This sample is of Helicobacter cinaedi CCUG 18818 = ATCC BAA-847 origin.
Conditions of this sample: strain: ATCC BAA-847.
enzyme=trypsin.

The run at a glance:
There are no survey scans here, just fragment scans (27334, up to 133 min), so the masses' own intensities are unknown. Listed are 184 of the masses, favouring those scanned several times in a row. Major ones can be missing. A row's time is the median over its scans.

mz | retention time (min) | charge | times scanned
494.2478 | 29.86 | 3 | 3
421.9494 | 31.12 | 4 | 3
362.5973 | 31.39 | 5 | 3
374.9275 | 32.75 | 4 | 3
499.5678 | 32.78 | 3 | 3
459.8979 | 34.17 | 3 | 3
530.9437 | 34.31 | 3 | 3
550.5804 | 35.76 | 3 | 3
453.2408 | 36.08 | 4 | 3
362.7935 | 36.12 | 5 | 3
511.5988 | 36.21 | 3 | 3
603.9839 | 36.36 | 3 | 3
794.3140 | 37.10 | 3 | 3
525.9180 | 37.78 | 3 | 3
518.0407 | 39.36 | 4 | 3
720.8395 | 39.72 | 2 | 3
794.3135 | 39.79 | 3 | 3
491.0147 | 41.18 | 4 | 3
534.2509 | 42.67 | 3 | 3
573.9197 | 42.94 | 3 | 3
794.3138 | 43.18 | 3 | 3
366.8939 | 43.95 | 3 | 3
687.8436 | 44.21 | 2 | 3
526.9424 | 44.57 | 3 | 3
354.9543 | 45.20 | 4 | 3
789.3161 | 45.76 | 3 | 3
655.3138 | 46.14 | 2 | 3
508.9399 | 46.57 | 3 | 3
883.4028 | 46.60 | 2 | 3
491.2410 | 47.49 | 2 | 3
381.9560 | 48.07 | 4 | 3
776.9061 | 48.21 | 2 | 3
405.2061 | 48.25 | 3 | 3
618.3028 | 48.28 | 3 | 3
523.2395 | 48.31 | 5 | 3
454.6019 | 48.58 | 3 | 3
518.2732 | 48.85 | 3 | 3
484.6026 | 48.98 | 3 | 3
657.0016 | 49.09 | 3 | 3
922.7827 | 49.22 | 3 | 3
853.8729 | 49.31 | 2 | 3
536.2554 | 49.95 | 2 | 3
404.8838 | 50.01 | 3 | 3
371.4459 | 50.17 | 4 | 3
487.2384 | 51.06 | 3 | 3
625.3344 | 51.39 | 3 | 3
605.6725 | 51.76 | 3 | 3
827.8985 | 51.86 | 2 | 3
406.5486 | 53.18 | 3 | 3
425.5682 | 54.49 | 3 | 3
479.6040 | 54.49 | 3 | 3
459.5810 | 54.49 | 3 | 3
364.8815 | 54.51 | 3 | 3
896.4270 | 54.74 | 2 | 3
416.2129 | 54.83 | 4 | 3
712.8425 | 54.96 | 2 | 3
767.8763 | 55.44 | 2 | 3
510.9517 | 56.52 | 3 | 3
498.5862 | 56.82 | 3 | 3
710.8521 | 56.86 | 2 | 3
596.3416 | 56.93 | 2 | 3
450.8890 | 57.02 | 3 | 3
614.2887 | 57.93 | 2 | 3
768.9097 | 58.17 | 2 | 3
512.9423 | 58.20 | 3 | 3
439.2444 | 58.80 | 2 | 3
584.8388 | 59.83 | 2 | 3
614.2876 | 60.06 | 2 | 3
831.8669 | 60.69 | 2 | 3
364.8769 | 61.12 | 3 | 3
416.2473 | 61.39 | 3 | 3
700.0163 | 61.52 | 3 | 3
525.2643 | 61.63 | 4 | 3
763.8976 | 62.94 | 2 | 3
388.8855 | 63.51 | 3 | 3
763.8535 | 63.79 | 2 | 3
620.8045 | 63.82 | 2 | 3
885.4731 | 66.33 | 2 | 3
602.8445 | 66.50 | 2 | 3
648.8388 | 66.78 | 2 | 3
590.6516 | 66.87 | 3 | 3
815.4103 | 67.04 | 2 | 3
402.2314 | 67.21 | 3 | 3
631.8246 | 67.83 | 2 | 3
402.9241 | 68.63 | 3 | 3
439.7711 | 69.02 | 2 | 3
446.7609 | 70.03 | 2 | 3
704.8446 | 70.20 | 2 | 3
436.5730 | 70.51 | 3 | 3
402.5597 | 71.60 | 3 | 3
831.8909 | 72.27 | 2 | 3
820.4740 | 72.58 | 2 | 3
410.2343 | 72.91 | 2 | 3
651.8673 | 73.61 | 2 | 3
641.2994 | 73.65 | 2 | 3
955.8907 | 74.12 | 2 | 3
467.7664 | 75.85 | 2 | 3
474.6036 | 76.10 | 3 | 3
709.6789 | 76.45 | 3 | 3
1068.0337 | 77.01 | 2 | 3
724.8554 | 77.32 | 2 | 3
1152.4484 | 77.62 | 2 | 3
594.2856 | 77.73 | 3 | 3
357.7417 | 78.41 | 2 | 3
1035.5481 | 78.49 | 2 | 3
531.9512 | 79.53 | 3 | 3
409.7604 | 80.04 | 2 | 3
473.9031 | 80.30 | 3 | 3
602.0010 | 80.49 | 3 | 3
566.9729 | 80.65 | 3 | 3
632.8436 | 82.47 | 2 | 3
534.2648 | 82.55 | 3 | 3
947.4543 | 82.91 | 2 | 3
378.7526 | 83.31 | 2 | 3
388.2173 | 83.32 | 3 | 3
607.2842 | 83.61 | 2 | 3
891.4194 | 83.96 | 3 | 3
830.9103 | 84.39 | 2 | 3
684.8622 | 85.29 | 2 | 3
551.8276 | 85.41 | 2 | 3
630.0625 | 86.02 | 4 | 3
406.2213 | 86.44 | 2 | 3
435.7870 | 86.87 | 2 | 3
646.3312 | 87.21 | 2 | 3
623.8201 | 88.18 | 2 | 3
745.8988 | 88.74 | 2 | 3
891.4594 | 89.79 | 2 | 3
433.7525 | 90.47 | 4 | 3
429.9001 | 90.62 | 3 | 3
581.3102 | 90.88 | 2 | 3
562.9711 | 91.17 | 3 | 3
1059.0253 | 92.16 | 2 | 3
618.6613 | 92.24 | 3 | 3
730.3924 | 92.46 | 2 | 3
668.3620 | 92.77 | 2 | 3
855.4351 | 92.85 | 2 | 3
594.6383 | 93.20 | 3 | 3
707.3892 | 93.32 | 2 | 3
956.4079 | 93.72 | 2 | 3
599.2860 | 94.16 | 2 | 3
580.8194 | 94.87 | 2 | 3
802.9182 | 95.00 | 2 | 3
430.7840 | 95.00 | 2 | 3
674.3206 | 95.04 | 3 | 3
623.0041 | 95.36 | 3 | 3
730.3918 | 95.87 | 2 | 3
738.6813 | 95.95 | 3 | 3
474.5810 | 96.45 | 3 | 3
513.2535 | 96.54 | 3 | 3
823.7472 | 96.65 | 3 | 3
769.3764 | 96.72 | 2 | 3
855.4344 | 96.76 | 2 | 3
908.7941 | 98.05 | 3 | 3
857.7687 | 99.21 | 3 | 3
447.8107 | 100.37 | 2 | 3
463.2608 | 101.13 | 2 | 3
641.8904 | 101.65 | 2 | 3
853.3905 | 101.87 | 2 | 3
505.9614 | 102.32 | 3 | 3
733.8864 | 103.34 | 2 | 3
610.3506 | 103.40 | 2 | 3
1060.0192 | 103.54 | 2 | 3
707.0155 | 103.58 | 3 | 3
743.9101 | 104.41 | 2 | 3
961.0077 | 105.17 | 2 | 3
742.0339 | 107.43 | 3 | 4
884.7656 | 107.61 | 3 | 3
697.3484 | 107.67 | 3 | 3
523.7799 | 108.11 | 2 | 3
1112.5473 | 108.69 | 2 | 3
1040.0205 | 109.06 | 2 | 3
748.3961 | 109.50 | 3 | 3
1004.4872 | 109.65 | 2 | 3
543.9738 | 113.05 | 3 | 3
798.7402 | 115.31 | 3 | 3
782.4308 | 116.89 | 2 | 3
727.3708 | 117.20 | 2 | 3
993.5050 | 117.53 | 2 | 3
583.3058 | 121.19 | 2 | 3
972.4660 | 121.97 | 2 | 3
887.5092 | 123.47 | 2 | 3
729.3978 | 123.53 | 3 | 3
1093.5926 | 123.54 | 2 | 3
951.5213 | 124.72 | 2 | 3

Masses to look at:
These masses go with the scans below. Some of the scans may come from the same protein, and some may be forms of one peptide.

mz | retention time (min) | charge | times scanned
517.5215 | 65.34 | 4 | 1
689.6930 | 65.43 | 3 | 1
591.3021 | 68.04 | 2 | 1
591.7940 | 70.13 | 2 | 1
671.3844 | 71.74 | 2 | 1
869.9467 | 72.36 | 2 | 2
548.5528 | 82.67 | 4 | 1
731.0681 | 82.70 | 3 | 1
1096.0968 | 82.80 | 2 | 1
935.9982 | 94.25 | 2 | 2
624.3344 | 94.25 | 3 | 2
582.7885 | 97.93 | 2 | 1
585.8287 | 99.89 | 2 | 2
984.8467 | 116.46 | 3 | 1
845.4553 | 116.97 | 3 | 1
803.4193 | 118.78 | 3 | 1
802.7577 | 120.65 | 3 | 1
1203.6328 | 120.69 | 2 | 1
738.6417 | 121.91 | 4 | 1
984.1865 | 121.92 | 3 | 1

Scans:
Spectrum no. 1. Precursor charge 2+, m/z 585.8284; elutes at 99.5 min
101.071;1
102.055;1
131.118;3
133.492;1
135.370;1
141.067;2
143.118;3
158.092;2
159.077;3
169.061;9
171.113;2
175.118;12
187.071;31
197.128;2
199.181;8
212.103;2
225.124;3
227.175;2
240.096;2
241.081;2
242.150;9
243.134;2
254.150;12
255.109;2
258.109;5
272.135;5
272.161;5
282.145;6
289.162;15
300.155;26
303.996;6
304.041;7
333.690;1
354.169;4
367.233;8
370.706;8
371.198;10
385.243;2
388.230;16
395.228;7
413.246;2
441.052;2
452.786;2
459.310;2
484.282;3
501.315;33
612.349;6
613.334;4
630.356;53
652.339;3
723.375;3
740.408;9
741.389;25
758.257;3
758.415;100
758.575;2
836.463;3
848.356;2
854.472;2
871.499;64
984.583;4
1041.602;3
Peak assignments:
y1	175.118
y2	289.162
y3	388.230
y4	501.315
y5	630.356
y6	758.415
y7	871.499
y8	984.583
y9	1041.602
b2	187.071
b3	300.155
y1-NH3	158.092
y2-NH3	272.135
y4-NH3	484.282
y5-H2O	612.349
y5-NH3	613.334
y6-H2O	740.408
y6-NH3	741.389
y6-H2O(2+)	370.706
y7-NH3	854.472
b2-H2O	169.061
b3-H2O	282.145
b4-H2O	395.228
a1	102.055
a2	159.077
a3	272.161
int(GI-CO)	143.118
int(GI)	171.113
int(II-CO)	199.181
int(EL-H2O)	225.124
int(II)	227.175
int(QE-H2O)	240.096
int(IQ)	242.150
int(EL)	243.134
int(QE)	258.109
imm. Q	101.071
Proposed peptide: EGIIQELVNR - near certain, 99%
Source protein: PPIC-type PPIASE domain protein (HCCG_01073, A0ABN0BAC2)

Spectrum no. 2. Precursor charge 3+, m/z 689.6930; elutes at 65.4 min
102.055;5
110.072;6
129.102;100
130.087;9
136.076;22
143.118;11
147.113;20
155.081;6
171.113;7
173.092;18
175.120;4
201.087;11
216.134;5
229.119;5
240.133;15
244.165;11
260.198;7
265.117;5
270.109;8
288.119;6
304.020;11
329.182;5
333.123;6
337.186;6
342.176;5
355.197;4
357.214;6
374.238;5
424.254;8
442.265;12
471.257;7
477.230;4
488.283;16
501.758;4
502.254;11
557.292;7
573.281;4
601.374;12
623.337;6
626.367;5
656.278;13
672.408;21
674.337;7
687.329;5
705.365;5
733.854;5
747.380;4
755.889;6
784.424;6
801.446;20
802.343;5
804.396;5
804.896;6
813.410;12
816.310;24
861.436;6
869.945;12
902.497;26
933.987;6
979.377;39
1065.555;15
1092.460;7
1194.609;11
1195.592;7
Peak assignments:
y1	147.113
y2	260.198
y3	374.238
y4	488.283
y5	601.374
y6	672.408
y7	801.446
y8	902.497
y9	1065.555
y10	1194.609
y12(2+)	705.365
y13(2+)	755.889
y14(2+)	813.410
y15(2+)	869.945
y16(2+)	933.987
b2	201.087
b3	329.182
b4	442.265
b5	557.292
b9(2+)	501.758
b13(2+)	733.854
y1-H2O	129.102
y1-NH3	130.087
y3-NH3	357.214
y4-NH3	471.257
y7-NH3	784.424
y13-NH3(2+)	747.380
y14-H2O(2+)	804.396
y14-NH3(2+)	804.896
y15-NH3(2+)	861.436
b4-H2O	424.254
a2	173.092
int(SK)	216.134
int(LD)	229.119
int(YT)	265.117
int(INN)	342.176
imm. E	102.055
imm. Y	136.076
Proposed peptide: AEKLDTSKEYTEAINNIK - near certain, 99%
Source protein: PPIC-type PPIASE domain protein (HCCG_01073, A0ABN0BAC2)
Likely interfering peptide: EGTIYC[Carbamidomethyl]SFC[Carbamidomethyl]SR (2+), giving y1 175.120, b3 288.119, y5 656.278, y6 816.310, y7 979.377, y8 1092.460

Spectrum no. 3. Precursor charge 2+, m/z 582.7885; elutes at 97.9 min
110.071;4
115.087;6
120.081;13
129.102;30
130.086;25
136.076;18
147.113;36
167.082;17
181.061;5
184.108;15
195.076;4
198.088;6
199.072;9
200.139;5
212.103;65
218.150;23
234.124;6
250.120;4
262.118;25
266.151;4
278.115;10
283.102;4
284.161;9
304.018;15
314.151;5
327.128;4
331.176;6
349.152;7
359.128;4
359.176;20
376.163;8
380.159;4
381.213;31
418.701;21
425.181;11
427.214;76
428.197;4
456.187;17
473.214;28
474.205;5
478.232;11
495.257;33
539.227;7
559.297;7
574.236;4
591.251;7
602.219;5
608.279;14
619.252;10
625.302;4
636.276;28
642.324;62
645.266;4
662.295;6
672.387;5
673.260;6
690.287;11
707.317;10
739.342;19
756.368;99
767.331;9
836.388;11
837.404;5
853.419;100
Peak assignments:
y1	147.113
y2	218.150
y3	381.213
y4	495.257
y5	642.324
y6	756.368
y7	853.419
y7(2+)	427.214
b2	199.072
y1-H2O	129.102
y1-NH3	130.086
y2-H2O	200.139
y4-NH3	478.232
y5-NH3	625.302
y6-NH3	739.342
y7-NH3	836.388
y7-NH3(2+)	418.701
b2-H2O	181.061
b7-NH3	767.331
a3	284.161
int(PN-CO)	184.108
int(PN)	212.103
int(NF-CO)	234.124
int(NY-CO)	250.120
int(NF)	262.118
int(NY)	278.115
int(NYA)	349.152
int(NFN)	376.163
int(FNY)	425.181
int(PNFN)	473.214
int(NFNY)	539.227
int(PNFNY)	636.276
int(PNFNYA)	707.317
imm. F	120.081
imm. Y	136.076
Proposed peptide: [Gln->pyro-Glu]-QSIPNFNYAK - near certain, 99%
Source protein: PPIC-type PPIASE domain protein (HCCG_01073, A0ABN0BAC2)

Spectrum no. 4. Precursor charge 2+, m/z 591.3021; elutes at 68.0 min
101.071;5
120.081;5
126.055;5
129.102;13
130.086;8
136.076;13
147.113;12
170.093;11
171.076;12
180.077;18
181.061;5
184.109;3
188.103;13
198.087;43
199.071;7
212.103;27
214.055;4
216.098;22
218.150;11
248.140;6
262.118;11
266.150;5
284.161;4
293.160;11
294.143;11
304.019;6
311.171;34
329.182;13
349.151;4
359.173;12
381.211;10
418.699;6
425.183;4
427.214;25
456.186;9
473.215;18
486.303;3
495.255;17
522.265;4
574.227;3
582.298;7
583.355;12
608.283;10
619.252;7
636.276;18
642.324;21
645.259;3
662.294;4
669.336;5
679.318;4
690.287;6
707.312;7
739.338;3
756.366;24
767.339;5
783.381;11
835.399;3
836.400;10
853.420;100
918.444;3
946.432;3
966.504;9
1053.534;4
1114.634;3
Relative to scan 3, the neutral mass is about 17.03 Da heavier. Shared peaks include that scan's y1, y2, y3, y4, y5, y6, y7 and y7(2+). Shifted by that mass: scan 3's b2 to 216.098.
Peak assignments:
y1	147.113
y2	218.150
y3	381.211
y4	495.255
y5	642.324
y6	756.366
y7	853.420
y7(2+)	427.214
y8	966.504
y9	1053.534
b2	216.098
b3	329.182
y1-H2O	129.102
y1-NH3	130.086
y6-NH3	739.338
y7-NH3	836.400
y7-NH3(2+)	418.699
b2-H2O	198.087
b2-NH3	199.071
b3-H2O	311.171
b5-H2O	522.265
b6-H2O	669.336
b7-H2O	783.381
b8-H2O	946.432
a1	101.071
a2	188.103
precursor-H2O(2+)	582.298
int(PN-CO)	184.109
int(PN)	212.103
int(NF)	262.118
int(NYA)	349.151
int(PNF)	359.173
int(FNY)	425.183
int(PNFN)	473.215
int(PNFNY)	636.276
int(PNFNYA)	707.312
imm. F	120.081
imm. Y	136.076
Proposed peptide: QSIPNFNYAK - near certain, 99%
Source protein: PPIC-type PPIASE domain protein (HCCG_01073, A0ABN0BAC2)

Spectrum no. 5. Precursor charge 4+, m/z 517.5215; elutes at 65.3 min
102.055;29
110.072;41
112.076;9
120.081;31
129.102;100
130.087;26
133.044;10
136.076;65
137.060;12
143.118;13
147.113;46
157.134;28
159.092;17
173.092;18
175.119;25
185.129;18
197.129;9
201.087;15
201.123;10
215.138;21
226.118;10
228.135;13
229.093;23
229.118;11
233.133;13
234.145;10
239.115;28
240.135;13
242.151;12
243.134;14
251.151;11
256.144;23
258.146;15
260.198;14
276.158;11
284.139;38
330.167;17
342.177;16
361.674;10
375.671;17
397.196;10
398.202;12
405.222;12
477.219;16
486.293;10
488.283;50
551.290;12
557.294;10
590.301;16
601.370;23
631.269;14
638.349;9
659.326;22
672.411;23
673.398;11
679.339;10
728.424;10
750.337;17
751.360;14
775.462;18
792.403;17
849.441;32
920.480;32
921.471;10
Same neutral mass as scan 2, in a different charge state and at about the same time. Recurring here: scan 2's b2, b5, y1, y2, y4, y5 and y6.
Peak assignments:
y1	147.113
y2	260.198
y4	488.283
y5	601.370
y6	672.411
b2	201.087
b5	557.294
y1-H2O	129.102
y1-NH3	130.087
a2	173.092
int(LDT)	330.167
int(INN)	342.177
imm. E	102.055
imm. Y	136.076
Proposed peptide: AEKLDTSKEYTEAINNIK - very likely, 90%
Source protein: PPIC-type PPIASE domain protein (HCCG_01073, A0ABN0BAC2)

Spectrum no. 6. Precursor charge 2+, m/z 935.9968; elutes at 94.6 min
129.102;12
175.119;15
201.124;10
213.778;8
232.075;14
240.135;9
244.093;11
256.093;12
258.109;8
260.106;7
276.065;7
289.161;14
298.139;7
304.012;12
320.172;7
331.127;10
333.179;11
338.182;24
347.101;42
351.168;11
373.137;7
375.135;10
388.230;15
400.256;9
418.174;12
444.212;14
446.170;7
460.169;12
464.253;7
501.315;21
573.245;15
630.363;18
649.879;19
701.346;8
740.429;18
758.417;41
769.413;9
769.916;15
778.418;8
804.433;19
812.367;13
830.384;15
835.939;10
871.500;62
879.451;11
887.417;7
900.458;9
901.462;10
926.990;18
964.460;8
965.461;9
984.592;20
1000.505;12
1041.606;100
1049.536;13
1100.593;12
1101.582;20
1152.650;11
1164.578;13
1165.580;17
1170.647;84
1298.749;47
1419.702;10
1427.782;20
Against scan 1, the neutral mass is about 700.34 Da heavier. Shared peaks include scan 1's y2, y3, y4, y5, y6, y7, y8 and y9. Shifted by that mass: that scan's b2 to 887.417 (b8 here), b3 to 1000.505 (b9 here).
Peak assignments:
y1	175.119
y2	289.161
y3	388.230
y4	501.315
y5	630.363
y6	758.417
y7	871.500
y8	984.592
y9	1041.606
y10	1170.647
y11	1298.749
y11(2+)	649.879
y12	1427.782
y13(2+)	778.418
y14(2+)	835.939
y15(2+)	879.451
b2	201.124
b4	444.212
b5	573.245
b6	701.346
b7	830.384
b8	887.417
b9	1000.505
y10-H2O	1152.650
y13-H2O(2+)	769.413
y13-NH3(2+)	769.916
b3-H2O	298.139
b7-H2O	812.367
precursor-H2O(2+)	926.990
int(DQ)	244.093
int(QE)	258.109
int(SDQ)	331.127
int(DQE)	373.137
int(SDQE)	460.169
Proposed peptide: LSDQEKEGIIQELVNR - near certain, 99%
Source protein: PPIC-type PPIASE domain protein (HCCG_01073, A0ABN0BAC2)
Likely interfering peptide: AC[Carbamidomethyl]DVC[Carbamidomethyl]VSLC[Carbamidomethyl]PSGVLGM[Oxidation]K (2+), giving b2 232.075, b3 347.101, y3 351.168, b4 446.170, y4 464.253, y8 804.433, y9 964.460, y11 1164.578

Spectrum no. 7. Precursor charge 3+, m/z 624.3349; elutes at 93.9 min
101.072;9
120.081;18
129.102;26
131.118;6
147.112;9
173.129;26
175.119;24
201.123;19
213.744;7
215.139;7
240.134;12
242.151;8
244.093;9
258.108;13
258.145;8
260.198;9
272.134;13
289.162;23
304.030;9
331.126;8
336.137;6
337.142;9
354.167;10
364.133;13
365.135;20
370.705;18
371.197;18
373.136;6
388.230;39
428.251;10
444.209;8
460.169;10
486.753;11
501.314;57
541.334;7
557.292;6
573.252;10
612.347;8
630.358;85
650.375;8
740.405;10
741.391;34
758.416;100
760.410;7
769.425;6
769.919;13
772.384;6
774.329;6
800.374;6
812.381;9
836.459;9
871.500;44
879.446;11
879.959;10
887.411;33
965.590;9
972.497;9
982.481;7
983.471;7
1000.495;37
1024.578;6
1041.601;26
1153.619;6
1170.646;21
Same neutral mass as scan 6, in a different charge state. Recurring here: scan 6's y2, y3, y4, y5, y6, y7, y9 and y10.
Peak assignments:
y1	175.119
y2	289.162
y3	388.230
y4	501.314
y5	630.358
y6	758.416
y7	871.500
y9	1041.601
y10	1170.646
b2	201.123
b4	444.209
b5	573.252
b8	887.411
b9	1000.495
b10(2+)	557.292
y2-NH3	272.134
y5-H2O	612.347
y6-H2O	740.405
y6-NH3	741.391
y6-H2O(2+)	370.705
y9-NH3	1024.578
y10-NH3	1153.619
y13-H2O(2+)	769.425
y13-NH3(2+)	769.919
b7-H2O	812.381
b9-H2O	982.481
b9-NH3	983.471
a2	173.129
a9	972.497
int(EK-H2O)	240.134
int(IQ)	242.151
int(DQ)	244.093
int(QE)	258.108
int(EK)	258.145
int(SDQ)	331.126
int(DQE)	373.136
int(KEGI)	428.251
int(SDQE)	460.169
imm. Q	101.072
Proposed peptide: LSDQEKEGIIQELVNR - near certain, 99%
Source protein: PPIC-type PPIASE domain protein (HCCG_01073, A0ABN0BAC2)

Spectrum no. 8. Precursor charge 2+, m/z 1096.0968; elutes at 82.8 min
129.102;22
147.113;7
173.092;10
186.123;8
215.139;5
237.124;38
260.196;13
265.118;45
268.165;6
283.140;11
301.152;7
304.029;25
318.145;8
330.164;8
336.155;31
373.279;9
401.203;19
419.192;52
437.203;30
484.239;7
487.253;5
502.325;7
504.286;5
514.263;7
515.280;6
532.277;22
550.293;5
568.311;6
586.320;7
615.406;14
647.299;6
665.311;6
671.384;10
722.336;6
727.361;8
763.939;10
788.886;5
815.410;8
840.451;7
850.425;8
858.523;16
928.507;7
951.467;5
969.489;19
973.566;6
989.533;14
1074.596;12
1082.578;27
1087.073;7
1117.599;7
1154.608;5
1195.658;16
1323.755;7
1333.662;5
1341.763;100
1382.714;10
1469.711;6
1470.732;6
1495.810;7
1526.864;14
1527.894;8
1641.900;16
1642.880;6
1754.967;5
Peak assignments:
y1	147.113
y2	260.196
y3	373.279
y4	502.325
y5	615.406
y7	858.523
y8	973.566
y9	1074.596
y12	1341.763
y12(2+)	671.384
y14	1526.864
y14(2+)	763.939
y15	1641.900
y16	1754.967
y17(2+)	928.507
b2	265.118
b3	336.155
b4	437.203
b5	550.293
b6	665.311
b7	722.336
b8	850.425
b11	1117.599
b13	1333.662
b15(2+)	788.886
y1-H2O	129.102
y12-H2O	1323.755
b3-H2O	318.145
b4-H2O	419.192
b5-H2O	532.277
b6-H2O	647.299
a2	237.124
precursor-H2O(2+)	1087.073
int(AT)	173.092
int(GK)	186.123
int(TI)	215.139
int(PAV)	268.165
int(DGK)	301.152
int(TID)	330.164
int(ATID)	401.203
int(PAVTD)	484.239
Proposed peptide: TYATIDGKPAVTDKDLEILK - near certain, 99%
Source protein: PPIC-type PPIASE domain protein (HCCG_01073, A0ABN0BAC2)

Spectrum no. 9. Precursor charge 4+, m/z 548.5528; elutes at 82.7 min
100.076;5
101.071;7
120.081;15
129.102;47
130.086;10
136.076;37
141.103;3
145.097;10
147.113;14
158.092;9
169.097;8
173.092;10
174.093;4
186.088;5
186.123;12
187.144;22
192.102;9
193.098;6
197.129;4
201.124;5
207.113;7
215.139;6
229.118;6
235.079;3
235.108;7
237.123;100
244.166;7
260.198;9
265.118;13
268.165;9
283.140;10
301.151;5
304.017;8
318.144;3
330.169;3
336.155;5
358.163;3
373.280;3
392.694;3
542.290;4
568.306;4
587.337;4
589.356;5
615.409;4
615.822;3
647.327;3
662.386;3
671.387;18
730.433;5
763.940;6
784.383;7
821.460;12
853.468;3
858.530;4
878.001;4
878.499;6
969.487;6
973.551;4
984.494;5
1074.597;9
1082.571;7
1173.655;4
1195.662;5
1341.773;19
Same neutral mass as scan 8, at another charge and at about the same time. Recurring here: that scan's y3, y5, y7, y8, y9, y12, y12(2+) and y14(2+).
Peak assignments:
y1	147.113
y2	260.198
y3	373.280
y3(2+)	187.144
y5	615.409
y6	730.433
y7	858.530
y8	973.551
y9	1074.597
y10	1173.655
y10(2+)	587.337
y12	1341.773
y12(2+)	671.387
y14(2+)	763.940
y15(2+)	821.460
y16(2+)	878.001
b2	265.118
b3	336.155
y1-H2O	129.102
y1-NH3	130.086
y12-H2O(2+)	662.386
b3-H2O	318.144
a2	237.123
int(PA-CO)	141.103
int(AT-CO)	145.097
int(PA)	169.097
int(AT)	173.092
int(GK)	186.123
int(TI-H2O)	197.129
int(VT)	201.124
int(YA-CO)	207.113
int(TI)	215.139
int(ID)	229.118
int(YA)	235.108
int(PAV)	268.165
int(DGK)	301.151
int(DLE)	358.163
imm. Y	136.076
y16(2+) M+1	878.499
Proposed peptide: TYATIDGKPAVTDKDLEILK - near certain, 99%
Source protein: PPIC-type PPIASE domain protein (HCCG_01073, A0ABN0BAC2)

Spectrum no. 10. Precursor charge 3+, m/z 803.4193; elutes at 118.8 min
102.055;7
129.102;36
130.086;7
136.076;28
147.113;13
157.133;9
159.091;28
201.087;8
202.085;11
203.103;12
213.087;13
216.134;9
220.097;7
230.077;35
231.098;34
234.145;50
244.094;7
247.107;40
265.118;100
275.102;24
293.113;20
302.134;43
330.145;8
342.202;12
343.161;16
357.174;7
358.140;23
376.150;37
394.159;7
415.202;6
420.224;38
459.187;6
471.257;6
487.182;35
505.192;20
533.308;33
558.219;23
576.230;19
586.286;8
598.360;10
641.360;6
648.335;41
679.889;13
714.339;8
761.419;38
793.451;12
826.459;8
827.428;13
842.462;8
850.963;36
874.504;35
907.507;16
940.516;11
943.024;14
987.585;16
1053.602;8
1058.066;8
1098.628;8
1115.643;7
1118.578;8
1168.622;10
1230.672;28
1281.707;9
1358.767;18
Peak assignments:
y1	147.113
y2	234.145
y3	420.224
y4	533.308
y5	648.335
y6	761.419
y7	874.504
y8	987.585
y9	1115.643
y10	1230.672
y11	1358.767
y11(2+)	679.889
y13(2+)	793.451
y14(2+)	850.963
y15(2+)	907.507
y16(2+)	943.024
y18(2+)	1058.066
b2	293.113
b3	394.159
y1-H2O	129.102
y1-NH3	130.086
y2-H2O	216.134
y9-NH3	1098.628
b2-H2O	275.102
b3-H2O	376.150
b4-H2O	505.192
b5-H2O	576.230
a1	102.055
a2	265.118
int(EA)	201.087
int(TE-CO)	203.103
int(TE-H2O)	213.087
int(N[Deamidated]N)	230.077
int(TE)	231.098
int(DQ)	244.094
int(TEA)	302.134
int(LID)	342.202
int(IN[Deamidated]N)	343.161
int(DQL)	357.174
int(N[Deamidated]NIK)	471.257
imm. Y	136.076
imm. W	159.091
Proposed peptide: EYTEAIN[Deamidated]NIKDQLLIDLWSK via the M+1 peak - very likely, 85%
Source protein: PPIC-type PPIASE domain protein (HCCG_01073, A0ABN0BAC2)

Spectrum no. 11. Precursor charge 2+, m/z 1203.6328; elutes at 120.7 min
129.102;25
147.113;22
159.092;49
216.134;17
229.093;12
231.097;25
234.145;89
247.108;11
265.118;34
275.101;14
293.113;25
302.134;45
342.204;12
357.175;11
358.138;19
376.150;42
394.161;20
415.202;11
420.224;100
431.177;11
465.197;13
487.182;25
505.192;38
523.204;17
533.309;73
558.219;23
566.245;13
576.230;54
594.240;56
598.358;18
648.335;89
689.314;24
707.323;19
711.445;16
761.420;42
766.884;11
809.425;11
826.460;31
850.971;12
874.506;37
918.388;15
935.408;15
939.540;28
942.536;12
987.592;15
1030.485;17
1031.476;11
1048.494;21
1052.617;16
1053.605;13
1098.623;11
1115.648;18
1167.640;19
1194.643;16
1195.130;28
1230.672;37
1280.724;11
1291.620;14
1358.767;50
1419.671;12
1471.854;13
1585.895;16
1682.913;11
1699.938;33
Peak assignments:
y1	147.113
y2	234.145
y3	420.224
y4	533.309
y5	648.335
y6	761.420
y7	874.506
y8	987.592
y9	1115.648
y10	1230.672
y11	1358.767
y12	1471.854
y13	1585.895
y14	1699.938
y16(2+)	942.536
b2	293.113
b3	394.161
b4	523.204
b5	594.240
b6	707.323
b8	935.408
b9	1048.494
b11	1291.620
b12	1419.671
b13(2+)	766.884
y1-H2O	129.102
y2-H2O	216.134
y9-NH3	1098.623
y14-NH3	1682.913
b2-H2O	275.101
b3-H2O	376.150
b4-H2O	505.192
b5-H2O	576.230
b6-H2O	689.314
b8-NH3	918.388
b9-H2O	1030.485
b9-NH3	1031.476
a2	265.118
a5	566.245
int(NN)	229.093
int(TE)	231.097
int(TEA)	302.134
int(LID)	342.204
int(DQL)	357.175
int(YTEA)	465.197
imm. W	159.092
Proposed peptide: EYTEAINNIKDQLLIDLWSK - near certain, 99%
Source protein: PPIC-type PPIASE domain protein (HCCG_01073, A0ABN0BAC2)

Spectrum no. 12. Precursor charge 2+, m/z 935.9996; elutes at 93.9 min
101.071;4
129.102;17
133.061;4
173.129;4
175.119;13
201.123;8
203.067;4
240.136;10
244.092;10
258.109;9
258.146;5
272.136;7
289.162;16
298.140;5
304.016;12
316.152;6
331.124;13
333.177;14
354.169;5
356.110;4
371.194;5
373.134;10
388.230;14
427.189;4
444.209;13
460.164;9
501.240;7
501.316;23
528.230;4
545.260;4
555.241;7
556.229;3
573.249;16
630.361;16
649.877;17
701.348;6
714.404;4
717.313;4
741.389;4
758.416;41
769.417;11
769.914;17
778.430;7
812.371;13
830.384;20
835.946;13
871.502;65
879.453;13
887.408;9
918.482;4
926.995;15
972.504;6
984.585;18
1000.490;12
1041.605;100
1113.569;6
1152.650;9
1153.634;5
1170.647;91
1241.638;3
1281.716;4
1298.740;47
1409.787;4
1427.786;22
The same neutral mass as scan 7, at another charge and at about the same time. Shared peaks include scan 7's y2, y3, y4, y5, y6, y7, y9 and y10.
Peak assignments:
y1	175.119
y2	289.162
y3	388.230
y4	501.316
y5	630.361
y6	758.416
y7	871.502
y8	984.585
y9	1041.605
y10	1170.647
y11	1298.740
y11(2+)	649.877
y12	1427.786
y12(2+)	714.404
y13(2+)	778.430
y14(2+)	835.946
y15(2+)	879.453
b2	201.123
b3	316.152
b4	444.209
b5	573.249
b6	701.348
b7	830.384
b8	887.408
b9	1000.490
b10	1113.569
b11	1241.638
y2-NH3	272.136
y6-NH3	741.389
y10-H2O	1152.650
y10-NH3	1153.634
y11-NH3	1281.716
y12-H2O	1409.787
y13-H2O(2+)	769.417
y13-NH3(2+)	769.914
b3-H2O	298.140
b4-NH3	427.189
b5-H2O	555.241
b5-NH3	556.229
b7-H2O	812.371
a2	173.129
a5	545.260
a9	972.504
precursor-H2O(2+)	926.995
int(SD)	203.067
int(EK-H2O)	240.136
int(DQ)	244.092
int(QE)	258.109
int(EK)	258.146
int(SDQ)	331.124
int(IQE)	371.194
int(DQE)	373.134
imm. Q	101.071
Proposed peptide: LSDQEKEGIIQELVNR - near certain, 99%
Source protein: PPIC-type PPIASE domain protein (HCCG_01073, A0ABN0BAC2)

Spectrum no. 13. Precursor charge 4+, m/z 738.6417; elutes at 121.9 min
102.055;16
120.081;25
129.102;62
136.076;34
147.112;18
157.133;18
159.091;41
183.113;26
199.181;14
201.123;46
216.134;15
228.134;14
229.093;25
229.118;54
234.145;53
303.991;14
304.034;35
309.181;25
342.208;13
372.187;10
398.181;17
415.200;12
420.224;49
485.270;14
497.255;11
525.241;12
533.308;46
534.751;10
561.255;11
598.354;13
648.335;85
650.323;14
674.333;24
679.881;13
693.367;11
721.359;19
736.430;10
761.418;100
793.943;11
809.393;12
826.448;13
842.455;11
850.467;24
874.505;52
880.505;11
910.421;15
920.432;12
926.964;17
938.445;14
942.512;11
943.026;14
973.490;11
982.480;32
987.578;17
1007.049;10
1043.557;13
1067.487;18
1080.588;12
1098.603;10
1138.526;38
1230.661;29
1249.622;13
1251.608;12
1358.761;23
Peak assignments:
y1	147.112
y2	234.145
y3	420.224
y4	533.308
y5	648.335
y6	761.418
y7	874.505
y8	987.578
y10	1230.661
y11	1358.761
y11(2+)	679.881
y12(2+)	736.430
y14(2+)	850.467
y17(2+)	1007.049
b2	229.118
b6	674.333
b8	938.445
b9	1067.487
b10	1138.526
b11	1251.608
b17(2+)	982.480
y1-H2O	129.102
y2-H2O	216.134
b8-H2O	920.432
b9-H2O(2+)	525.241
b10-NH3(2+)	561.255
a2	201.123
int(IN)	228.134
int(NN)	229.093
int(KDQ)	372.187
int(DLW)	415.200
int(IKDQ)	485.270
imm. E	102.055
imm. Y	136.076
imm. W	159.091
Proposed peptide: LDTSKEYTEAINNIKDQLLIDLWSK via the M+1 peak - near certain, 99%
Source protein: PPIC-type PPIASE domain protein (HCCG_01073, A0ABN0BAC2)

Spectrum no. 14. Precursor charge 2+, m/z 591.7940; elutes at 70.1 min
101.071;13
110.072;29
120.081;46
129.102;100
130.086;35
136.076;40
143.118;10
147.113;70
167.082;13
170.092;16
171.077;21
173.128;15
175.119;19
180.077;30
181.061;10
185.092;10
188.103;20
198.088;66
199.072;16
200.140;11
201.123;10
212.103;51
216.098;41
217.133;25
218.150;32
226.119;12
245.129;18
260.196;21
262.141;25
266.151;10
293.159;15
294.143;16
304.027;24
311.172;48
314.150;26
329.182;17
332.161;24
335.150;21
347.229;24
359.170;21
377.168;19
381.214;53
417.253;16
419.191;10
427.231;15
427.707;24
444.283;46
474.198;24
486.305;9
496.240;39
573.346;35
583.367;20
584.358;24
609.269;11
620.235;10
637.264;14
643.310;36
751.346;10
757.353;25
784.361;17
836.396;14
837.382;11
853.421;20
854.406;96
Against scan 4, this peptide measures about 0.98 Da heavier. Recurring here: that scan's b2, b3, y1, y2 and y3. Shifted by that mass, divided by the ion's charge: that scan's y4 to 496.240, y5 to 643.310, y6 to 757.353, y7 to 854.406, y7(2+) to 427.707.
Peak assignments:
y1	147.113
y2	218.150
y3	381.214
y4	496.240
y5	643.310
y6	757.353
y7	854.406
y7(2+)	427.707
b2	216.098
b3	329.182
y1-H2O	129.102
y1-NH3	130.086
y2-H2O	200.140
y2-NH3	201.123
y7-NH3	837.382
y7-NH3(2+)	419.191
b2-H2O	198.088
b2-NH3	199.072
b3-H2O	311.172
b7-H2O	784.361
a1	101.071
a2	188.103
int(PN)	212.103
int(PNF)	359.170
int(PNFN[Deamidated])	474.198
int(PNFN[Deamidated]Y)	637.264
imm. F	120.081
imm. Y	136.076
Proposed peptide: QSIPNFN[Deamidated]YAK - near certain, 99%
Source protein: PPIC-type PPIASE domain protein (HCCG_01073, A0ABN0BAC2)

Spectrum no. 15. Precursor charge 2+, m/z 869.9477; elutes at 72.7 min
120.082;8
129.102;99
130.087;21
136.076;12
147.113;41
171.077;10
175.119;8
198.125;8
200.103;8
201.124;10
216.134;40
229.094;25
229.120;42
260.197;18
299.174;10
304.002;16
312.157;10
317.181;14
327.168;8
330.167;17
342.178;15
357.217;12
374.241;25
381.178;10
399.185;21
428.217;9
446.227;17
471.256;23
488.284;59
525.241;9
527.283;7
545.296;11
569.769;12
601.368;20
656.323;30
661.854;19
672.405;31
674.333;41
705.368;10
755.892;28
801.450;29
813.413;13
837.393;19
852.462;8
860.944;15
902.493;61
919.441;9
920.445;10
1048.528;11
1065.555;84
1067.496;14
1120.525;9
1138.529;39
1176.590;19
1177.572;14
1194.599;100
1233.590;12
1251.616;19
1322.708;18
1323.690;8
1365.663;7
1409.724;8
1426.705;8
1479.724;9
Compared with scan 5, the neutral mass is about 328.18 Da lighter. The peaks in common include scan 5's y1, y2, y4, y5 and y6. Shifted by that mass: scan 5's b5 to 229.120 (b2 here).
Peak assignments:
y1	147.113
y2	260.197
y3	374.241
y4	488.284
y5	601.368
y6	672.405
y7	801.450
y8	902.493
y9	1065.555
y10	1194.599
y11	1322.708
y11(2+)	661.854
y12	1409.724
y12(2+)	705.368
y13(2+)	755.892
y14(2+)	813.413
b2	229.120
b3	330.167
b5	545.296
b6	674.333
b7	837.393
b9	1067.496
b10	1138.529
b10(2+)	569.769
b11	1251.616
b12	1365.663
b13	1479.724
y1-H2O	129.102
y1-NH3	130.087
y3-NH3	357.217
y4-NH3	471.256
y9-NH3	1048.528
y10-H2O	1176.590
y10-NH3	1177.572
b3-H2O	312.157
b4-H2O	399.185
b5-H2O	527.283
b6-H2O	656.323
b8-H2O	920.445
b9-H2O(2+)	525.241
b10-H2O	1120.525
b11-H2O	1233.590
a2	201.124
precursor-H2O(2+)	860.944
int(SK-H2O)	198.125
int(SK)	216.134
int(NN)	229.094
int(AIN)	299.174
int(TSK)	317.181
int(INN)	342.178
int(EAIN)	428.217
int(TSKE)	446.227
imm. Y	136.076
Proposed peptide: LDTSKEYTEAINNIK - near certain, 99%
Source protein: PPIC-type PPIASE domain protein (HCCG_01073, A0ABN0BAC2)

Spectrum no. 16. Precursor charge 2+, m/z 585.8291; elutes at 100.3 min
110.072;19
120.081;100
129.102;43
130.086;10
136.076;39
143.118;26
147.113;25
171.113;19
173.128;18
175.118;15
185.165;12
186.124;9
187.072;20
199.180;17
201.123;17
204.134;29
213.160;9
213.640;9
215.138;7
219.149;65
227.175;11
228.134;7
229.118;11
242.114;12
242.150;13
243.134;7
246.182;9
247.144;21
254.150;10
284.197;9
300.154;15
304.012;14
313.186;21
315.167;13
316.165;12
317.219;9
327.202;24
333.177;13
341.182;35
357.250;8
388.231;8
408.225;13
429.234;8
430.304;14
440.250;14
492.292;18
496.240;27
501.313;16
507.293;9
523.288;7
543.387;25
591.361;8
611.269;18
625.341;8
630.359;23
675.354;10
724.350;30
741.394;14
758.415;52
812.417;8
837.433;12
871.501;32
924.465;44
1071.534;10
The same precursor as scan 1. Shared peaks include scan 1's b2, b3, y1, y3, y4, y5, y6 and y7.
Peak assignments:
y1	175.118
y3	388.231
y4	501.313
y5	630.359
y6	758.415
y7	871.501
b2	187.072
b3	300.154
y6-NH3	741.394
b5-H2O	523.288
Proposed peptide: EGIIQELVNR - near certain, 99%
Source protein: PPIC-type PPIASE domain protein (HCCG_01073, A0ABN0BAC2)

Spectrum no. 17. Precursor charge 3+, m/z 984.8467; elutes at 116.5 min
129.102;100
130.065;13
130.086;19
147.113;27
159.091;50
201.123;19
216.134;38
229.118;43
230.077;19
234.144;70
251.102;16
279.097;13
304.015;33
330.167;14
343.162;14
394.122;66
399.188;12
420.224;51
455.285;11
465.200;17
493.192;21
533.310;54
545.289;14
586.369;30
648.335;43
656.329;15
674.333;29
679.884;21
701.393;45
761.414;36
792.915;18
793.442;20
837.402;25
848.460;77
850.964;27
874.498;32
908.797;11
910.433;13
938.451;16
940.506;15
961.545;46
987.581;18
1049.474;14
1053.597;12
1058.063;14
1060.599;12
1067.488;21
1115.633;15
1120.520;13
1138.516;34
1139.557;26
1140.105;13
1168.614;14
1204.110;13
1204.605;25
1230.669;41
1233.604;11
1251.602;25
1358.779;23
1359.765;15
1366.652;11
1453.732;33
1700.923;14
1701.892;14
Peak assignments:
y1	147.113
y2	234.144
y3	420.224
y4	533.310
y5	648.335
y6	761.414
y7	874.498
y8	987.581
y9	1115.633
y10	1230.669
y11	1358.779
y11(2+)	679.884
y13(2+)	793.442
y14	1700.923
y14(2+)	850.964
y18(2+)	1058.063
y20(2+)	1204.110
b2	229.118
b3	330.167
b5	545.289
b6	674.333
b7	837.402
b8	938.451
b9	1067.488
b10	1138.516
b11	1251.602
b12	1366.652
y1-H2O	129.102
y1-NH3	130.086
y2-H2O	216.134
b4-H2O	399.188
b6-H2O	656.329
b9-H2O	1049.474
b10-H2O	1120.520
b11-H2O	1233.604
b16-NH3(2+)	910.433
a2	201.123
int(N[Deamidated]N)	230.077
int(IN[Deamidated]N)	343.162
int(LLID)	455.285
int(YTEA)	465.200
imm. W	159.091
y20(2+) M+1	1204.605
Proposed peptide: LDTSKEYTEAIN[Deamidated]NIKDQLLIDLWSK via the M+1 peak - likely, 80%; or LDTSKEYTEAINN[Deamidated]IKDQLLIDLWSK via the M+1 peak - long shot, 10%
Source protein: PPIC-type PPIASE domain protein (HCCG_01073, A0ABN0BAC2)

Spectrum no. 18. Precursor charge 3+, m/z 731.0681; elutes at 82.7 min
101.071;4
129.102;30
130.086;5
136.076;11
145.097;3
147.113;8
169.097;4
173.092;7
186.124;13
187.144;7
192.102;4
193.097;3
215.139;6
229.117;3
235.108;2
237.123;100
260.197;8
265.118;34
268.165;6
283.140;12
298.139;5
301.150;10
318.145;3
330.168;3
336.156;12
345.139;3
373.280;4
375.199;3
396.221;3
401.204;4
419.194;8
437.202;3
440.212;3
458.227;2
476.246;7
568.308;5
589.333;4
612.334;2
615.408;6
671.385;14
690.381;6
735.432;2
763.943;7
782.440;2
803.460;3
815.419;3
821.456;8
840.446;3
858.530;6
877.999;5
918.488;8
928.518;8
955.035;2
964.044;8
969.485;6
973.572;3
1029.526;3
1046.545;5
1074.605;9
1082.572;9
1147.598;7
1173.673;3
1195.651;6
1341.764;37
The same neutral mass as scan 9, at another charge and at about the same time. Recurring here: that scan's y7, y9, y10, y12, y12(2+), y14(2+), y15(2+) and y16(2+).
Peak assignments:
y1	147.113
y2	260.197
y3	373.280
y3(2+)	187.144
y5	615.408
y7	858.530
y9	1074.605
y10	1173.673
y12	1341.764
y12(2+)	671.385
y13(2+)	735.432
y14(2+)	763.943
y15(2+)	821.456
y16(2+)	877.999
y17(2+)	928.518
y18(2+)	964.044
b2	265.118
b3	336.156
b4	437.202
y1-H2O	129.102
y1-NH3	130.086
y18-H2O(2+)	955.035
b3-H2O	318.145
b4-H2O	419.194
a2	237.123
int(AT-CO)	145.097
int(PA)	169.097
int(AT)	173.092
int(GK)	186.124
int(TI)	215.139
int(ID)	229.117
int(YA)	235.108
int(PAV)	268.165
int(DGK)	301.150
int(TID)	330.168
int(ATID)	401.204
int(PAVTDK)	612.334
imm. Y	136.076
Proposed peptide: TYATIDGKPAVTDKDLEILK - near certain, 99%
Source protein: PPIC-type PPIASE domain protein (HCCG_01073, A0ABN0BAC2)

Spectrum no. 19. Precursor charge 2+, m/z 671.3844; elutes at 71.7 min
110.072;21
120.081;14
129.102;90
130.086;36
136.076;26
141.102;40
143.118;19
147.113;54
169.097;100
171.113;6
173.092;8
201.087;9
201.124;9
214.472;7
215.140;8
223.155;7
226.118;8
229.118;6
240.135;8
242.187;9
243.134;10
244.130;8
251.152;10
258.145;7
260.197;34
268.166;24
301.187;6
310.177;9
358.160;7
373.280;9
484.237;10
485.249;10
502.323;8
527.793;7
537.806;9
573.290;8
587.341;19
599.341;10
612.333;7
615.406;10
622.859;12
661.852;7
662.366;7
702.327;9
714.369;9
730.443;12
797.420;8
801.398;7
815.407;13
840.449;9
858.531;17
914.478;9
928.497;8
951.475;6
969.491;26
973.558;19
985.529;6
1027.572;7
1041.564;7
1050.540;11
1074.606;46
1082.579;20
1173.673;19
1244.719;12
Relative to scan 8, the neutral mass is about 849.42 Da lighter. Recurring here: that scan's y1, y2, y3, y4, y5, y7, y8 and y9. Moved by the same mass: that scan's b11 to 268.166 (b3 here), b13 to 484.237 (b5 here).
Peak assignments:
y1	147.113
y2	260.197
y3	373.280
y4	502.323
y5	615.406
y7	858.531
y8	973.558
y9	1074.606
y9(2+)	537.806
y10	1173.673
y10(2+)	587.341
y11	1244.719
y11(2+)	622.859
b2	169.097
b3	268.166
b5	484.237
b6	612.333
b8	840.449
b9	969.491
b9(2+)	485.249
b10	1082.579
y1-H2O	129.102
y1-NH3	130.086
y2-H2O	242.187
b9-H2O	951.475
a2	141.102
int(AV-CO)	143.118
int(AV)	171.113
int(VT)	201.124
int(LE-CO)	215.140
int(DL)	229.118
int(LE)	243.134
int(DK)	244.130
int(DLE)	358.160
Proposed peptide: PAVTDKDLEILK - near certain, 99%
Source protein: PPIC-type PPIASE domain protein (HCCG_01073, A0ABN0BAC2)

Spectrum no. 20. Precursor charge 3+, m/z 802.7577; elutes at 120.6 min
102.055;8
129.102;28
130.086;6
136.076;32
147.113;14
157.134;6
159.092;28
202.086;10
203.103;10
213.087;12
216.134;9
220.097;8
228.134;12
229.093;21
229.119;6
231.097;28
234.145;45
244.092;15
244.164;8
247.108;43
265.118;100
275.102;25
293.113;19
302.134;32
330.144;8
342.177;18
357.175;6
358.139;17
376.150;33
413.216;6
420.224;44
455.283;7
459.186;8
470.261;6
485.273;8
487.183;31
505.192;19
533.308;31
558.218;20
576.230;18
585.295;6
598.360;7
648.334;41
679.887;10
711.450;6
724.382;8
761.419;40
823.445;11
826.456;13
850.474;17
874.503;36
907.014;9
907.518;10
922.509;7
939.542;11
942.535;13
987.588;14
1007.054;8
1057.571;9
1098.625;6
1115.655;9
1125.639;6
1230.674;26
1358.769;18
Same neutral mass as scan 11, at another charge and at about the same time. The peaks in common include scan 11's y5, y6, y7, y8, y9, y10, y11 and y16(2+).
Peak assignments:
y1	147.113
y2	234.145
y3	420.224
y4	533.308
y5	648.334
y6	761.419
y7	874.503
y8	987.588
y9	1115.655
y10	1230.674
y11	1358.769
y11(2+)	679.887
y14(2+)	850.474
y15(2+)	907.014
y16(2+)	942.535
y17(2+)	1007.054
y18(2+)	1057.571
b2	293.113
y1-H2O	129.102
y1-NH3	130.086
y2-H2O	216.134
y9-NH3	1098.625
b2-H2O	275.102
b3-H2O	376.150
b4-H2O	505.192
b5-H2O	576.230
a1	102.055
a2	265.118
int(TE-CO)	203.103
int(TE-H2O)	213.087
int(IN)	228.134
int(NN)	229.093
int(ID)	229.119
int(TE)	231.097
int(DQ)	244.092
int(TEA)	302.134
int(INN)	342.177
int(DQL)	357.175
int(AINN)	413.216
int(LLID)	455.283
int(DQLL)	470.261
int(IKDQ)	485.273
imm. Y	136.076
imm. W	159.092
y15(2+) M+1	907.518
Proposed peptide: EYTEAINNIKDQLLIDLWSK - near certain, 99%
Source protein: PPIC-type PPIASE domain protein (HCCG_01073, A0ABN0BAC2)

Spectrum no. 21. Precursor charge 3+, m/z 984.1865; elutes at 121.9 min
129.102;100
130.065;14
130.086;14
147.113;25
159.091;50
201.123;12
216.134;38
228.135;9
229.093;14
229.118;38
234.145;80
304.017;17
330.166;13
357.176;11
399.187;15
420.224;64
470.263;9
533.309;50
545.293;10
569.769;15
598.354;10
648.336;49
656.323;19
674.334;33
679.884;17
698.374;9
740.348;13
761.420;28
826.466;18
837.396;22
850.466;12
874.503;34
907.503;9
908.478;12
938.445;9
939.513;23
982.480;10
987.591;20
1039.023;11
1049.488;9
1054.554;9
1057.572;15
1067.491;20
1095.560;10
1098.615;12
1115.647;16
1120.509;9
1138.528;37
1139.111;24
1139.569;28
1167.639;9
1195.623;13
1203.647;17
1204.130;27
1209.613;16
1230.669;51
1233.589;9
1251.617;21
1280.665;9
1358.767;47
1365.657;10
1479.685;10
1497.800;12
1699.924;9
Against scan 20, this peptide measures about 544.29 Da heavier. Shared peaks include that scan's y7, y8, y9, y10, y11, y11(2+), y14(2+) and y18(2+). Shifted by that mass: that scan's b2 to 837.396 (b7 here).
Peak assignments:
y1	147.113
y2	234.145
y3	420.224
y4	533.309
y5	648.336
y6	761.420
y7	874.503
y8	987.591
y9	1115.647
y10	1230.669
y11	1358.767
y11(2+)	679.884
y14	1699.924
y14(2+)	850.466
y18(2+)	1057.572
y19(2+)	1139.111
y20(2+)	1203.647
b2	229.118
b3	330.166
b5	545.293
b6	674.334
b7	837.396
b8	938.445
b9	1067.491
b10	1138.528
b10(2+)	569.769
b11	1251.617
b12	1365.657
b13	1479.685
b13(2+)	740.348
b17(2+)	982.480
b18(2+)	1039.023
b19(2+)	1095.560
b21(2+)	1209.613
y1-H2O	129.102
y1-NH3	130.086
y2-H2O	216.134
y9-NH3	1098.615
b4-H2O	399.187
b6-H2O	656.323
b9-H2O	1049.488
b10-H2O	1120.509
b11-H2O	1233.589
a2	201.123
int(IN)	228.135
int(NN)	229.093
int(DQL)	357.176
int(DQLL)	470.263
imm. W	159.091
Proposed peptide: LDTSKEYTEAINNIKDQLLIDLWSK - near certain, 99%
Source protein: PPIC-type PPIASE domain protein (HCCG_01073, A0ABN0BAC2)

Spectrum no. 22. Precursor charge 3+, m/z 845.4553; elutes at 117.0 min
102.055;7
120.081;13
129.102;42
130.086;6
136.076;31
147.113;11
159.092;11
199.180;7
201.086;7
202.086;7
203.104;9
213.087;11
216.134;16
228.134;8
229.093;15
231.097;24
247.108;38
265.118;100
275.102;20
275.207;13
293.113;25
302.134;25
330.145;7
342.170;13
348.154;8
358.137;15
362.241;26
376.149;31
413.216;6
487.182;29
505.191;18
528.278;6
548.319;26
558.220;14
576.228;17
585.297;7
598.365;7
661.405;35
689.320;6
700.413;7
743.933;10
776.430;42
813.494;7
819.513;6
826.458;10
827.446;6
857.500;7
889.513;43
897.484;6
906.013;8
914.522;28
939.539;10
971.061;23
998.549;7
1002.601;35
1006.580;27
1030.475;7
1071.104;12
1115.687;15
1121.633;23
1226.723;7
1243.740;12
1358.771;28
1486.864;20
Relative to scan 20, the neutral mass is about 128.09 Da heavier. The peaks in common include scan 20's b2 and y1. Moved by the same mass: that scan's y2 to 362.241 (y3 here), y3 to 548.319 (y4 here), y4 to 661.405 (y5 here), y5 to 776.430 (y6 here), y6 to 889.513 (y7 here).
Peak assignments:
y1	147.113
y2	275.207
y3	362.241
y4	548.319
y5	661.405
y6	776.430
y7	889.513
y8	1002.601
y9	1115.687
y10	1243.740
y11	1358.771
y12	1486.864
y12(2+)	743.933
y14(2+)	857.500
y15(2+)	914.522
y16(2+)	971.061
y17(2+)	1006.580
y18(2+)	1071.104
y19(2+)	1121.633
b2	293.113
y1-H2O	129.102
y1-NH3	130.086
y10-NH3	1226.723
y15-NH3(2+)	906.013
b2-H2O	275.102
b3-H2O	376.149
b4-H2O	505.191
b5-H2O	576.228
b6-H2O	689.320
b9-H2O	1030.475
a1	102.055
a2	265.118
int(EA)	201.086
int(TE-CO)	203.104
int(TE-H2O)	213.087
int(SK)	216.134
int(IN)	228.134
int(NN)	229.093
int(TE)	231.097
int(TEA)	302.134
int(AINN)	413.216
int(IDLW)	528.278
imm. Y	136.076
imm. W	159.092
Proposed peptide: EYTEAINNIKDQLLIDLWSKK - near certain, 99%
Source protein: PPIC-type PPIASE domain protein (HCCG_01073, A0ABN0BAC2)

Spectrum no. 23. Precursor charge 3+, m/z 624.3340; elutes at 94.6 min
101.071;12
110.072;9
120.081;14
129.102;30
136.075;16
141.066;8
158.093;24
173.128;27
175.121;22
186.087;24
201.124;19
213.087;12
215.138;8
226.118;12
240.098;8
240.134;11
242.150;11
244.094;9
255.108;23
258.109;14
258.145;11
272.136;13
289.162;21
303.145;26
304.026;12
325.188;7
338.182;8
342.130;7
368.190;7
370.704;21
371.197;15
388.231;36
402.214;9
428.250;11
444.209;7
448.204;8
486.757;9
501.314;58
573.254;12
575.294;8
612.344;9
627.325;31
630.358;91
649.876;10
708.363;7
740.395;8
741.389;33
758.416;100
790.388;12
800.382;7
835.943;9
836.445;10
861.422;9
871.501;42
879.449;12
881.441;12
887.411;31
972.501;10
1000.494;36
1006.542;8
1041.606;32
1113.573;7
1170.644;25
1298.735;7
The same neutral mass as scan 6, in a different charge state and at about the same time. The peaks in common include scan 6's y6, y7, y9, y10, y11, y11(2+), y14(2+) and y15(2+).
Peak assignments:
y1	175.121
y2	289.162
y3	388.231
y4	501.314
y5	630.358
y6	758.416
y7	871.501
y9	1041.606
y10	1170.644
y11	1298.735
y11(2+)	649.876
y14(2+)	835.943
y15(2+)	879.449
b2	201.124
b4	444.209
b5	573.254
b8	887.411
b9	1000.494
b10	1113.573
y1-NH3	158.093
y2-NH3	272.136
y5-H2O	612.344
y6-NH3	741.389
y6-H2O(2+)	370.704
a2	173.128
a9	972.501
int(QE-H2O)	240.098
int(EK-H2O)	240.134
int(IQ)	242.150
int(DQ)	244.094
int(QE)	258.109
int(EK)	258.145
int(KEGI)	428.250
imm. Q	101.071
y14(2+) M+1	836.445
Proposed peptide: LSDQEKEGIIQELVNR - near certain, 99%
Source protein: PPIC-type PPIASE domain protein (HCCG_01073, A0ABN0BAC2)

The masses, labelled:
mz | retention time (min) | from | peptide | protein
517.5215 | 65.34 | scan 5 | AEKLDTSKEYTEAINNIK | PPIC-type PPIASE domain protein (A0ABN0BAC2)
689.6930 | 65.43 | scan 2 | AEKLDTSKEYTEAINNIK | PPIC-type PPIASE domain protein (A0ABN0BAC2)
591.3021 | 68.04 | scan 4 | QSIPNFNYAK | PPIC-type PPIASE domain protein (A0ABN0BAC2)
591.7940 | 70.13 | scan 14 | QSIPNFN[Deamidated]YAK | PPIC-type PPIASE domain protein (A0ABN0BAC2)
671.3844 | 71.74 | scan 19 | PAVTDKDLEILK | PPIC-type PPIASE domain protein (A0ABN0BAC2)
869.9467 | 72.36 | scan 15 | LDTSKEYTEAINNIK | PPIC-type PPIASE domain protein (A0ABN0BAC2)
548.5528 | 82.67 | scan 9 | TYATIDGKPAVTDKDLEILK | PPIC-type PPIASE domain protein (A0ABN0BAC2)
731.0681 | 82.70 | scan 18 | TYATIDGKPAVTDKDLEILK | PPIC-type PPIASE domain protein (A0ABN0BAC2)
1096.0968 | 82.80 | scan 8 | TYATIDGKPAVTDKDLEILK | PPIC-type PPIASE domain protein (A0ABN0BAC2)
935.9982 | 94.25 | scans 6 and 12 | LSDQEKEGIIQELVNR | PPIC-type PPIASE domain protein (A0ABN0BAC2)
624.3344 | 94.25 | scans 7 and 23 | LSDQEKEGIIQELVNR | PPIC-type PPIASE domain protein (A0ABN0BAC2)
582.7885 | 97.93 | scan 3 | [Gln->pyro-Glu]-QSIPNFNYAK | PPIC-type PPIASE domain protein (A0ABN0BAC2)
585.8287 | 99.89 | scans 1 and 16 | EGIIQELVNR | PPIC-type PPIASE domain protein (A0ABN0BAC2)
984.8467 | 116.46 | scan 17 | LDTSKEYTEAIN[Deamidated]NIKDQLLIDLWSK via the M+1 peak (uncertain) | PPIC-type PPIASE domain protein (A0ABN0BAC2)
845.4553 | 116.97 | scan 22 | EYTEAINNIKDQLLIDLWSKK | PPIC-type PPIASE domain protein (A0ABN0BAC2)
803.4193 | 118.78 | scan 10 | EYTEAIN[Deamidated]NIKDQLLIDLWSK via the M+1 peak | PPIC-type PPIASE domain protein (A0ABN0BAC2)
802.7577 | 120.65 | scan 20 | EYTEAINNIKDQLLIDLWSK | PPIC-type PPIASE domain protein (A0ABN0BAC2)
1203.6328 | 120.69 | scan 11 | EYTEAINNIKDQLLIDLWSK | PPIC-type PPIASE domain protein (A0ABN0BAC2)
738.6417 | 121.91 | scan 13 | LDTSKEYTEAINNIKDQLLIDLWSK via the M+1 peak | PPIC-type PPIASE domain protein (A0ABN0BAC2)
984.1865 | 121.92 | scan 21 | LDTSKEYTEAINNIKDQLLIDLWSK | PPIC-type PPIASE domain protein (A0ABN0BAC2)

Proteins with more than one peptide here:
- Scans 1, 2, 3, 4, 5, 6, 7, 8, 9, 10, 11, 12, 13, 14, 15, 16, 17, 18, 19, 20, 21, 22 and 23: 10 peptides of PPIC-type PPIASE domain protein (HCCG_01073, A0ABN0BAC2). These scans cover residues 42-87 and 96-124 of its 296 residues.